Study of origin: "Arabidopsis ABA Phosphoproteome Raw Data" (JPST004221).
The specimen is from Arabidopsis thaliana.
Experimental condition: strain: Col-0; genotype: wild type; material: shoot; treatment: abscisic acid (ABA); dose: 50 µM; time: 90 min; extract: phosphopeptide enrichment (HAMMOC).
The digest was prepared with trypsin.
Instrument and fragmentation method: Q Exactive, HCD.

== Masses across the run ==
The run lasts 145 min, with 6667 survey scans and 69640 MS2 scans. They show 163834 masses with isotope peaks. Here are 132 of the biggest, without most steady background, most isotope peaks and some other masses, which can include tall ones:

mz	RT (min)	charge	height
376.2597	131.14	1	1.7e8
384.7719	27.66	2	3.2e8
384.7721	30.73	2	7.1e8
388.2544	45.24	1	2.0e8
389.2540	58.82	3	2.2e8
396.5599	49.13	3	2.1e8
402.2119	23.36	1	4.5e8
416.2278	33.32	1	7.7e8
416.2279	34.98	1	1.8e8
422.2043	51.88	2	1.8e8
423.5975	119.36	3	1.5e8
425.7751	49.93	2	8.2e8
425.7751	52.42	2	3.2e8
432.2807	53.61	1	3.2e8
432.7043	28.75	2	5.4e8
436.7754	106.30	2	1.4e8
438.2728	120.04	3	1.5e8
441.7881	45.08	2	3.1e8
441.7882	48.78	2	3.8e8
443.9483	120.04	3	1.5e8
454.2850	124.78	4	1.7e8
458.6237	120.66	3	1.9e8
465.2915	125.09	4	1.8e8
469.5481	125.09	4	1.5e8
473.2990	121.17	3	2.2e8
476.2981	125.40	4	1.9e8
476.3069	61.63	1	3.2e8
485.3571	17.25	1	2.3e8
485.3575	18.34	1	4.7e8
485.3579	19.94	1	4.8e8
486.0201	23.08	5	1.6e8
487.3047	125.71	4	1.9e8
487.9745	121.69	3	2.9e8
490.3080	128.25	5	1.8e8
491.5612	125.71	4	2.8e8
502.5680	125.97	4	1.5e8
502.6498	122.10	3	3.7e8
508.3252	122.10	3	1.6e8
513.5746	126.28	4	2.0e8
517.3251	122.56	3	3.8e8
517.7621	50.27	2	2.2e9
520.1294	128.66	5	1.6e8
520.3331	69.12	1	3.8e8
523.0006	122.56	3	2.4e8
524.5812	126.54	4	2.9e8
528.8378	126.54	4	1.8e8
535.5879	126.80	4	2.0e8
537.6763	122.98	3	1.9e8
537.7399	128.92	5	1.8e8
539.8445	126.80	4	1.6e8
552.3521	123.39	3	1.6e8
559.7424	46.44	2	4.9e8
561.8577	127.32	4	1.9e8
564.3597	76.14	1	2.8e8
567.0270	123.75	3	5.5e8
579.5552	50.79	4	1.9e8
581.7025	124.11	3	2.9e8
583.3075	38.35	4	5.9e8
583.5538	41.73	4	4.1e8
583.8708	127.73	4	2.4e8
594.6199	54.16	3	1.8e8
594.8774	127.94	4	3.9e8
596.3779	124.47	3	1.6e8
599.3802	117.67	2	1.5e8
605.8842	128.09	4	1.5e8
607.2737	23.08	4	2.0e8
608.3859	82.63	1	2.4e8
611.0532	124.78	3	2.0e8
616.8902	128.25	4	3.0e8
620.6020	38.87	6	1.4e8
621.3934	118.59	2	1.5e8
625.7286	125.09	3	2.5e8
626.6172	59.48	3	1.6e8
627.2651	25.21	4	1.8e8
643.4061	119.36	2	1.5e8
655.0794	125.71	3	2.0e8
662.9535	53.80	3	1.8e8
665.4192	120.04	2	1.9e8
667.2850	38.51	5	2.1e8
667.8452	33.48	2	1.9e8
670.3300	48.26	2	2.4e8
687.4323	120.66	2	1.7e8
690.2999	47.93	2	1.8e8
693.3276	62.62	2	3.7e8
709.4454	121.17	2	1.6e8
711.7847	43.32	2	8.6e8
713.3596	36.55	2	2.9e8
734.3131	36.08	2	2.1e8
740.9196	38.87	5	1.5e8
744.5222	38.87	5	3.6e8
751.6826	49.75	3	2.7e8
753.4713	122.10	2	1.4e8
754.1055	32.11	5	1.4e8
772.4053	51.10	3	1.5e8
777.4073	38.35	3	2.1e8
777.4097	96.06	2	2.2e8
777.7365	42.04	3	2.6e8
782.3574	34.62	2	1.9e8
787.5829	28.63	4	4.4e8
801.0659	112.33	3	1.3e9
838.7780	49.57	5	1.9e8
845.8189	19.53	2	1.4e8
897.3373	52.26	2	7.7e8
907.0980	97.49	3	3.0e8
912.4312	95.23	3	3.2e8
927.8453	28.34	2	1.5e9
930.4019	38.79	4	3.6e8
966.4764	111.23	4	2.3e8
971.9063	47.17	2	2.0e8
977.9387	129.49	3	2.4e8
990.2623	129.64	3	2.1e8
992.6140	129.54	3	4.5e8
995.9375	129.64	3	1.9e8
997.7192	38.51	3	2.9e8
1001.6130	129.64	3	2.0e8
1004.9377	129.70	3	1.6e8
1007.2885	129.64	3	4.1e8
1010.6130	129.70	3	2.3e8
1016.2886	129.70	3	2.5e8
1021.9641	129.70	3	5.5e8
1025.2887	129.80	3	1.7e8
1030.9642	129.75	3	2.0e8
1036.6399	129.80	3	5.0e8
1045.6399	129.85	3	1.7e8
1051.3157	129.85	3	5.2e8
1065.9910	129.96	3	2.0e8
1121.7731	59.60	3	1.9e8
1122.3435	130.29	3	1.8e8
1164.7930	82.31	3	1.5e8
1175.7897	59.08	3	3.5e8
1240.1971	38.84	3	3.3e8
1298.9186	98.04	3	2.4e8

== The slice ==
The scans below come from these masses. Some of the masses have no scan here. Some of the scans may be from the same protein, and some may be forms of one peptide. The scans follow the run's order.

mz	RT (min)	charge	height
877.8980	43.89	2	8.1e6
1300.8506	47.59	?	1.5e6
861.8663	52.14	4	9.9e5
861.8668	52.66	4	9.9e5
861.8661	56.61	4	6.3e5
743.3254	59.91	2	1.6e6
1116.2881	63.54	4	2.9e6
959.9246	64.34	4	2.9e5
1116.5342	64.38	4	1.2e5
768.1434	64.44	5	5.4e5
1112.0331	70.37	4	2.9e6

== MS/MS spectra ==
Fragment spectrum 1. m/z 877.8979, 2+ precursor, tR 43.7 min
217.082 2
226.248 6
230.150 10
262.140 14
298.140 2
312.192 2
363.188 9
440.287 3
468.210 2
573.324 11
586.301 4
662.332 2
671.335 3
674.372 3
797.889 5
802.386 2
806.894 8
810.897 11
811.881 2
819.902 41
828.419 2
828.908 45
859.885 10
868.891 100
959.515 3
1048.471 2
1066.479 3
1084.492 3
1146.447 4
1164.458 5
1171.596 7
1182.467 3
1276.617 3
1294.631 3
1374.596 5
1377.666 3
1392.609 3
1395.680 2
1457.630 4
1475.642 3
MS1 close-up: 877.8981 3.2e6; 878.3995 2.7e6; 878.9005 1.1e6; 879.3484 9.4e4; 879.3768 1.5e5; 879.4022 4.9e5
Fragment matches: 262.140 is y2, 363.188 is y3, 573.324 is y5, 674.372 is y6, 959.515 is y8, 1171.596 is y10, 586.301 is y10^2+, 217.082 is b2, 1182.467 is b10, 1392.609 is b12, 671.335 is y12-98^2+, 298.140 is b3-18, 1084.492 is b10-98, 1164.458 is b10-18, 1294.631 is b12-98, 1374.596 is b12-18, 1395.680 is b13-98, 1475.642 is b13-18, 828.908 is precursor-98^2+, 868.891 is precursor-18^2+, 230.150 is TK internal, 312.192 is TPL internal, 440.287 is PLTK internal
Top candidate: ESVT(+79.97)SPDRETPLTKD
P(correct): 55%
Runners-up: ESVTS(+79.97)PDRETPLTKD (45%)
Protein: BZIP domain-containing protein (At1g06070, A0A178WMD0)

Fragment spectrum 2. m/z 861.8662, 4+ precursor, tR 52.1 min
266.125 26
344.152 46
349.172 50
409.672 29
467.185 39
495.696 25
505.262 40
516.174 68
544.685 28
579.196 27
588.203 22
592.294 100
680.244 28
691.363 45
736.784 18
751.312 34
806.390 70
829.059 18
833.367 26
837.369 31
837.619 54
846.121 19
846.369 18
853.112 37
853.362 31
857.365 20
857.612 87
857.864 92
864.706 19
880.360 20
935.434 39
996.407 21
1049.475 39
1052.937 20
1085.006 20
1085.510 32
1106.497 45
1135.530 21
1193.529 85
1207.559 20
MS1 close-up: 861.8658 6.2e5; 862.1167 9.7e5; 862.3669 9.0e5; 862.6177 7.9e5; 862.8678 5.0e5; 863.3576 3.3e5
Fragment matches: 349.172 is y3, 505.262 is y5, 592.294 is y6, 691.363 is y7, 806.390 is y8, 935.434 is y9, 1049.475 is y10, 1106.497 is y11, 1193.529 is y12, 1085.006 is y20^2+, 1135.530 is y21^2+, 1207.559 is y23^2+, 266.125 is b2, 516.174 is b8^2+, 544.685 is b9^2+, 588.203 is b10^2+, 996.407 is b17^2+, 1052.937 is b18^2+, 751.312 is b19^3+, 880.360 is b23^3+, 344.152 is b6-98^2+, 409.672 is b7-98^2+, 467.185 is b8-98^2+, 495.696 is b9-98^2+, 579.196 is b10-18^2+, 680.244 is b12-18^2+, 736.784 is b13-18^2+, 837.369 is precursor-98^4+, 857.365 is precursor-18^4+, 857.612 is precursor-17^4+, 837.619 is precursor-98^4+ isotope, 857.864 is precursor-17^4+ isotope, 1085.510 is y20^2+ isotope
Top candidate: HQHSQS(+79.97)MDGSTTIKPEM(+15.99)LM(+15.99)SGNEDVSGVDSK
P(correct): 50%
Runners-up: HQHS(+79.97)QSMDGSTTIKPEM(+15.99)LM(+15.99)SGNEDVSGVDSK (45%)
Protein: BZIP domain-containing protein (At1g06070, A0A178WMD0)

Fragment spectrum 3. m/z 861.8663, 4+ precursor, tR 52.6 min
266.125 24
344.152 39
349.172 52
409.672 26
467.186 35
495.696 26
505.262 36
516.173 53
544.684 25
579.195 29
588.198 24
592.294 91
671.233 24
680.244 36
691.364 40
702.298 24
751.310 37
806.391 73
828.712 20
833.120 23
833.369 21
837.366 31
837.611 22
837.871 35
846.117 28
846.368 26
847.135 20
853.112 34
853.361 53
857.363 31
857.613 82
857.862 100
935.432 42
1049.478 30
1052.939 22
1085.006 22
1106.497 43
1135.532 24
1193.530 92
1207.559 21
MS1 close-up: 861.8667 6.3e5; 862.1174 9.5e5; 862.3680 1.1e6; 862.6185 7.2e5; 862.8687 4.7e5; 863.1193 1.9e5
Fragment matches: 349.172 is y3, 505.262 is y5, 592.294 is y6, 691.364 is y7, 806.391 is y8, 935.432 is y9, 1049.478 is y10, 1106.497 is y11, 1193.530 is y12, 1085.006 is y20^2+, 1135.532 is y21^2+, 1207.559 is y23^2+, 266.125 is b2, 516.173 is b8^2+, 544.684 is b9^2+, 588.198 is b10^2+, 1052.939 is b18^2+, 702.298 is b18^3+, 751.310 is b19^3+, 344.152 is b6-98^2+, 409.672 is b7-98^2+, 467.186 is b8-98^2+, 495.696 is b9-98^2+, 579.195 is b10-18^2+, 680.244 is b12-18^2+, 837.366 is precursor-98^4+, 857.363 is precursor-18^4+, 857.613 is precursor-17^4+, 837.611 is precursor-98^4+ isotope, 857.862 is precursor-17^4+ isotope
Top candidate: HQHSQS(+79.97)MDGSTTIKPEM(+15.99)LM(+15.99)SGNEDVSGVDSK
P(correct): 50%
Runners-up: HQHS(+79.97)QSMDGSTTIKPEM(+15.99)LM(+15.99)SGNEDVSGVDSK (45%)
Protein: BZIP domain-containing protein (At1g06070, A0A178WMD0)

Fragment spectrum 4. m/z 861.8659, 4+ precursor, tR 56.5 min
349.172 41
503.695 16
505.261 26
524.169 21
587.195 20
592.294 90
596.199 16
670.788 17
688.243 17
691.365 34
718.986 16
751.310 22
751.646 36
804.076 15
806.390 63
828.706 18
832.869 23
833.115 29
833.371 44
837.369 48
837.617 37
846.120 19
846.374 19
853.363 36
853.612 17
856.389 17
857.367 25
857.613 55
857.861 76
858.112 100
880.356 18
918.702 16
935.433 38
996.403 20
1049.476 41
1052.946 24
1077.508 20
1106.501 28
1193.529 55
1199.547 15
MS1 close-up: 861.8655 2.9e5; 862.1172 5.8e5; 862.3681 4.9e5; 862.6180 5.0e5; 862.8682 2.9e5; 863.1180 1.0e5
Fragment matches: 349.172 is y3, 505.261 is y5, 592.294 is y6, 691.365 is y7, 806.390 is y8, 935.433 is y9, 1049.476 is y10, 1106.501 is y11, 1193.529 is y12, 670.788 is y13^2+, 857.367 is y16^2+, 524.169 is b8^2+, 596.199 is b10^2+, 996.403 is b17^2+, 1052.946 is b18^2+, 751.310 is b19^3+, 880.356 is b23^3+, 918.702 is b24^3+, 503.695 is b9-98^2+, 587.195 is b10-18^2+, 688.243 is b12-18^2+, 837.369 is precursor-98^4+, 857.613 is precursor-17^4+, 751.646 is b19^3+ isotope, 837.617 is precursor-98^4+ isotope, 857.861 is precursor-17^4+ isotope, 858.112 is precursor-17^4+ 2nd isotope
Top candidate: HQHS(+79.97)QSM(+15.99)DGSTTIKPEMLM(+15.99)SGNEDVSGVDSK
P(correct): 50%
Runners-up: HQHSQS(+79.97)M(+15.99)DGSTTIKPEMLM(+15.99)SGNEDVSGVDSK (45%)
Protein: BZIP domain-containing protein (At1g06070, A0A178WMD0)

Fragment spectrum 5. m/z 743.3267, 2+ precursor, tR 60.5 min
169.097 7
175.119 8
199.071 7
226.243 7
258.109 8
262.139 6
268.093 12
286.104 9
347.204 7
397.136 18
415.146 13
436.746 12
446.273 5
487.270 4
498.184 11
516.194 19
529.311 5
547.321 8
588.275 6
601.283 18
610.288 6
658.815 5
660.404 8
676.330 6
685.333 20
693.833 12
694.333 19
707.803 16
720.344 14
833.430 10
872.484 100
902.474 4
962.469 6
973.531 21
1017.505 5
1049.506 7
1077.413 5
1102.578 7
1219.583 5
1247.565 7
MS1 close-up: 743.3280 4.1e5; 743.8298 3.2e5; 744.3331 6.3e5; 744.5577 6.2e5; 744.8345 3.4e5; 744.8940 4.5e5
Fragment matches: 262.139 is y2, 720.344 is y6, 833.430 is y7, 962.469 is y8, 1049.506 is y9, 707.803 is y12^2+, 169.097 is b2, 1219.583 is y11-98, 610.288 is y11-98^2+, 658.815 is y12-98^2+, 694.333 is precursor-98^2+
Top candidate: APS(+79.97)TSEISEIEDK
P(correct): 45%
Runners-up: APST(+79.97)SEISEIEDK (40%)
Protein: Trans-Golgi network-localized SYP41-interacting protein 1 (TNO1, F4I9A2)

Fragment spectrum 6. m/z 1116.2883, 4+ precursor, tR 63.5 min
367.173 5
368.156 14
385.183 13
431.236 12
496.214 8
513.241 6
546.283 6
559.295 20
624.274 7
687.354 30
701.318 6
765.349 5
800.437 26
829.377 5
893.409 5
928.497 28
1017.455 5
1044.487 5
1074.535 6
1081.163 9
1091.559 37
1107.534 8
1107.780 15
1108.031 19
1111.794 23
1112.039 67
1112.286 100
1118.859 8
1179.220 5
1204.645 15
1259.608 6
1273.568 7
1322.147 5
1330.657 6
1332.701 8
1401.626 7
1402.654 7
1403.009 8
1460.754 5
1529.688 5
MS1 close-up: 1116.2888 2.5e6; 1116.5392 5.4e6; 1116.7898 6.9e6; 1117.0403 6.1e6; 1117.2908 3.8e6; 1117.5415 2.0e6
Fragment matches: 431.236 is y3, 559.295 is y4, 687.354 is y5, 800.437 is y6, 928.497 is y7, 1091.559 is y8, 546.283 is y8^2+, 1204.645 is y9, 1332.701 is y10, 1460.754 is y11, 1074.535 is y16^2+, 1330.657 is y20^2+, 385.183 is b3, 513.241 is b4, 1322.147 is y20-17^2+, 367.173 is b3-18, 368.156 is b3-17, 496.214 is b4-17, 624.274 is b5-17, 1017.455 is b8-17, 1273.568 is b10-17, 1401.626 is b11-17, 701.318 is b11-17^2+, 1529.688 is b12-17, 765.349 is b12-17^2+, 829.377 is b13-17^2+, 893.409 is b14-17^2+, 1111.794 is precursor-18^4+, 1112.039 is precursor-17^4+, 1112.286 is precursor-17^4+ isotope
Top candidate: QQQQQQQHQQQQQQQQQQFHFQQQQLYQLQQQQR
P(correct): 90%
Protein: BZIP domain-containing protein (At1g06070, A0A178WMD0)

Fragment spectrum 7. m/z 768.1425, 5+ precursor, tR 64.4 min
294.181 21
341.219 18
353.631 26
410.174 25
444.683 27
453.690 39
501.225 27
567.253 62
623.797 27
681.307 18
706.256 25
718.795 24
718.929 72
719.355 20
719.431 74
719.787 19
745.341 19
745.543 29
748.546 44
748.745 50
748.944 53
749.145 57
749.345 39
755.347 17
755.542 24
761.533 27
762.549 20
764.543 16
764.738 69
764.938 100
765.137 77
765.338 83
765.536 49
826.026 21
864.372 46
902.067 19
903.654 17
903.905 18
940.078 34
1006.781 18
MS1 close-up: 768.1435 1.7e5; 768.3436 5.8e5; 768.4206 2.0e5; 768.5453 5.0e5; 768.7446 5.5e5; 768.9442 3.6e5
Fragment matches: 294.181 is y2, 826.026 is y21^3+, 864.372 is y22^3+, 902.067 is y23^3+, 940.078 is y24^3+, 1006.781 is y26^3+, 706.256 is b6, 353.631 is b6^2+, 410.174 is b7^2+, 453.690 is b8^2+, 567.253 is b10^2+, 623.797 is b11^2+, 681.307 is b12^2+, 444.683 is b8-18^2+, 501.225 is b9-18^2+, 748.546 is precursor-98^5+, 764.543 is precursor-18^5+, 764.738 is precursor-17^5+, 341.219 is INI internal, 748.745 is precursor-98^5+ isotope, 748.944 is precursor-98^5+ 2nd isotope, 749.145 is precursor-98^5+ 3rd isotope, 764.938 is precursor-17^5+ isotope, 765.137 is precursor-17^5+ 2nd isotope, 765.338 is precursor-17^5+ 3rd isotope
Top candidate: KGS(+79.97)TDHLSINIDSESEHLM(+15.99)NNNETDEDKGHVFK
P(correct): 60%
Runners-up: KGST(+79.97)DHLSINIDSESEHLM(+15.99)NNNETDEDKGHVFK (30%)
Protein: Trans-Golgi network-localized SYP41-interacting protein 1 (TNO1, F4I9A2)

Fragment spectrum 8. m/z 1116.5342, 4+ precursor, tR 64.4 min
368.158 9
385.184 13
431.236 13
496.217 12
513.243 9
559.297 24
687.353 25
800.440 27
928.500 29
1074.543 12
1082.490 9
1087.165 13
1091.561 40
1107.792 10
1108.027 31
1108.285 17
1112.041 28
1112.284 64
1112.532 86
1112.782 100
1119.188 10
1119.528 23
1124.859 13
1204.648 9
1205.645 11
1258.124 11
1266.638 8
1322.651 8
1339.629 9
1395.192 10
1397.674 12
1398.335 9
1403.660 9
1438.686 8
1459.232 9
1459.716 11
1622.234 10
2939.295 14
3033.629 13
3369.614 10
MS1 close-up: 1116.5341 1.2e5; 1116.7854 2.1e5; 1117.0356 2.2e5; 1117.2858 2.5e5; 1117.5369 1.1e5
Fragment matches: 431.236 is y3, 559.297 is y4, 687.353 is y5, 800.440 is y6, 928.500 is y7, 1091.561 is y8, 1204.648 is y9, 1074.543 is y16^2+, 1266.638 is y19^2+, 1395.192 is y21^2+, 385.184 is b3, 513.243 is b4, 1087.165 is b25^3+, 1124.859 is b26^3+, 1258.124 is y19-17^2+, 1322.651 is y20-17^2+, 368.158 is b3-17, 496.217 is b4-17, 1112.041 is precursor-18^4+, 1112.284 is precursor-17^4+, 1112.532 is precursor-17^4+ isotope, 1112.782 is precursor-17^4+ 2nd isotope, 1205.645 is y9 isotope
Top candidate: QQQQQQQHQQQQQQQ(+0.98)QQQFHFQQQQLYQLQQQQR
P(correct): 20%
Runners-up: QQQQQQQHQQQQQQ(+0.98)QQQQFHFQQQQLYQLQQQQR (20%); QQQQQQQHQQQQQ(+0.98)QQQQQFHFQQQQLYQLQQQQR (5%)
Protein: BZIP domain-containing protein (At1g06070, A0A178WMD0), if the peptide is right

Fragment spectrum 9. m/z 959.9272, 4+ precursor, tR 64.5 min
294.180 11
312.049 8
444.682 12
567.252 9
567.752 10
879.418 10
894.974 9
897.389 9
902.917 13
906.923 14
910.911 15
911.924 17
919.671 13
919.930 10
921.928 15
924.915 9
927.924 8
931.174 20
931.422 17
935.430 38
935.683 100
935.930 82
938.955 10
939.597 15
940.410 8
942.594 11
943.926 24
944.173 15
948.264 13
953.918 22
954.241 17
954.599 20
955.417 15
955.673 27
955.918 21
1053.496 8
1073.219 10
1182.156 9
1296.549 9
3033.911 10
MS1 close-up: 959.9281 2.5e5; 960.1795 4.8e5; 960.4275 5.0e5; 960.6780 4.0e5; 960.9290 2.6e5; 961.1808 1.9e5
Fragment matches: 294.180 is y2, 953.918 is y16^2+, 567.252 is b10^2+, 897.389 is b16^2+, 444.682 is b8-18^2+, 935.430 is precursor-98^4+, 943.926 is precursor-64^4+, 955.417 is precursor-18^4+, 955.673 is precursor-17^4+, 567.752 is b10^2+ isotope, 935.683 is precursor-98^4+ isotope, 935.930 is precursor-98^4+ 2nd isotope, 944.173 is precursor-64^4+ isotope, 955.918 is precursor-17^4+ isotope
Top candidate: KGS(+79.97)TDHLSINIDSESEHLM(+15.99)NNNETDEDKGHVFK
P(correct): 25%
Runners-up: KGSTDHLS(+79.97)INIDSESEHLM(+15.99)NNNETDEDKGHVFK (20%); KGST(+79.97)DHLSINIDSESEHLM(+15.99)NNNETDEDKGHVFK (10%)
Protein: Trans-Golgi network-localized SYP41-interacting protein 1 (TNO1, F4I9A2), if the peptide is right

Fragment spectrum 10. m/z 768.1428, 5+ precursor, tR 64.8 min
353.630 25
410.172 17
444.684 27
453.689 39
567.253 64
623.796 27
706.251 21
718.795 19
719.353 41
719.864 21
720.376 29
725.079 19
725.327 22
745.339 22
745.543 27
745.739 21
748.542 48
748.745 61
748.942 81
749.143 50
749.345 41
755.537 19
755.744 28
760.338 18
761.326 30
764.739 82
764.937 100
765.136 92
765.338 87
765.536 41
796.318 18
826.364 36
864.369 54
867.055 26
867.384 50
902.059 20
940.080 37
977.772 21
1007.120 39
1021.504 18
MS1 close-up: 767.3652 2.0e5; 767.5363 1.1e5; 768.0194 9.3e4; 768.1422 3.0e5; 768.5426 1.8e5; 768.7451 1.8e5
Fragment matches: 864.369 is y22^3+, 902.059 is y23^3+, 940.080 is y24^3+, 977.772 is y25^3+, 706.251 is b6, 353.630 is b6^2+, 410.172 is b7^2+, 453.689 is b8^2+, 567.253 is b10^2+, 623.796 is b11^2+, 444.684 is b8-18^2+, 748.542 is precursor-98^5+, 764.739 is precursor-17^5+, 748.745 is precursor-98^5+ isotope, 748.942 is precursor-98^5+ 2nd isotope, 749.143 is precursor-98^5+ 3rd isotope, 764.937 is precursor-17^5+ isotope, 765.136 is precursor-17^5+ 2nd isotope, 765.338 is precursor-17^5+ 3rd isotope
Top candidate: KGS(+79.97)TDHLSINIDSESEHLM(+15.99)NNNETDEDKGHVFK
P(correct): 40%
Runners-up: KGST(+79.97)DHLSINIDSESEHLM(+15.99)NNNETDEDKGHVFK (20%)
Protein: Trans-Golgi network-localized SYP41-interacting protein 1 (TNO1, F4I9A2), if the peptide is right

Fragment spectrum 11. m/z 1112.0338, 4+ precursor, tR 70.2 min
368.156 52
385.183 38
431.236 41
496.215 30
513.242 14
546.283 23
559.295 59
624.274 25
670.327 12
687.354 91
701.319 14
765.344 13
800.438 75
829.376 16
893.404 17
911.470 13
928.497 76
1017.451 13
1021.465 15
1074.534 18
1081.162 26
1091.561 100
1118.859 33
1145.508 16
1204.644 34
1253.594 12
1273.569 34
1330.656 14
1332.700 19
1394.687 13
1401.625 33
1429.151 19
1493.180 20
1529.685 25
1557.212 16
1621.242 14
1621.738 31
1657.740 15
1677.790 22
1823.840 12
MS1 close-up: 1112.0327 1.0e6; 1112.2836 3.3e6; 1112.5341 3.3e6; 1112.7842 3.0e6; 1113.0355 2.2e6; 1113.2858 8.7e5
Relative to scan 6, this peptide measures about 17.02 Da lighter. Shared peaks include that scan's y6, y7, y8, y8^2+, y9, y10, y16^2+ and y20^2+. Shifted by that mass: that scan's b3 to 368.156, b4 to 496.215.
Fragment matches: 431.236 is y3, 559.295 is y4, 687.354 is y5, 800.438 is y6, 928.497 is y7, 1091.561 is y8, 546.283 is y8^2+, 1204.644 is y9, 1332.700 is y10, 1074.534 is y16^2+, 1330.656 is y20^2+, 1394.687 is y21^2+, 368.156 is b3, 496.215 is b4, 624.274 is b5, 1017.451 is b8, 1145.508 is b9, 1273.569 is b10, 1401.625 is b11, 701.319 is b11^2+, 1529.685 is b12, 765.344 is b12^2+, 1657.740 is b13, 829.376 is b13^2+, 893.404 is b14^2+, 1021.465 is b16^2+, 1429.151 is b22^2+, 1493.180 is b23^2+, 1557.212 is b24^2+, 1621.242 is b25^2+, 1081.162 is b25^3+, 1677.790 is b26^2+, 1118.859 is b26^3+, 1253.594 is b29^3+, 670.327 is y5-17, 911.470 is y7-17, 385.183 is QQQ internal, 513.242 is QQQQ internal, 1621.738 is b25^2+ isotope
Top candidate: (-17.03)-QQQQQQQHQQQQQQQQQQFHFQQQQLYQLQQQQR
P(correct): 99%
Protein: BZIP domain-containing protein (At1g06070, A0A178WMD0)

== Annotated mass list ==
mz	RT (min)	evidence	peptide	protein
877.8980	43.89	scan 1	ESVT(+79.97)SPDRETPLTKD (site uncertain)	BZIP domain-containing protein (A0A178WMD0)
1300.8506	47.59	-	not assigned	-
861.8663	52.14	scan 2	HQHSQS(+79.97)MDGSTTIKPEM(+15.99)LM(+15.99)SGNEDVSGVDSK (site uncertain)	BZIP domain-containing protein (A0A178WMD0)
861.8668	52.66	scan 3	HQHSQS(+79.97)MDGSTTIKPEM(+15.99)LM(+15.99)SGNEDVSGVDSK (site uncertain)	BZIP domain-containing protein (A0A178WMD0)
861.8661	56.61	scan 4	HQHS(+79.97)QSM(+15.99)DGSTTIKPEMLM(+15.99)SGNEDVSGVDSK (site uncertain)	BZIP domain-containing protein (A0A178WMD0)
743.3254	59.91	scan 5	APS(+79.97)TSEISEIEDK (site uncertain)	TNO1
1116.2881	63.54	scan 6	QQQQQQQHQQQQQQQQQQFHFQQQQLYQLQQQQR	BZIP domain-containing protein (A0A178WMD0)
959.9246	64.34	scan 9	KGS(+79.97)TDHLSINIDSESEHLM(+15.99)NNNETDEDKGHVFK (only a guess)	TNO1, if the peptide is right
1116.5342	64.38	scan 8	QQQQQQQHQQQQQQQ(+0.98)QQQFHFQQQQLYQLQQQQR (only a guess)	BZIP domain-containing protein (A0A178WMD0), if the peptide is right
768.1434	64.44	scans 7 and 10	KGS(+79.97)TDHLSINIDSESEHLM(+15.99)NNNETDEDKGHVFK (site uncertain)	TNO1
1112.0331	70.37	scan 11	(-17.03)-QQQQQQQHQQQQQQQQQQFHFQQQQLYQLQQQQR	BZIP domain-containing protein (A0A178WMD0)

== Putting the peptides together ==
- Scans 1, 2, 3, 4, 6 and 11: 3 peptides of BZIP domain-containing protein (At1g06070, A0A178WMD0). These scans cover residues 165-195, 352-385 and 409-423 of its 423 residues. Scan 8 may belong here too.
- Scans 5 and 7: 2 peptides of Trans-Golgi network-localized SYP41-interacting protein 1 (TNO1, F4I9A2). These scans cover residues 1645-1657 and 1679-1711 of its 1767 residues. Scans 9 and 10 may belong here too.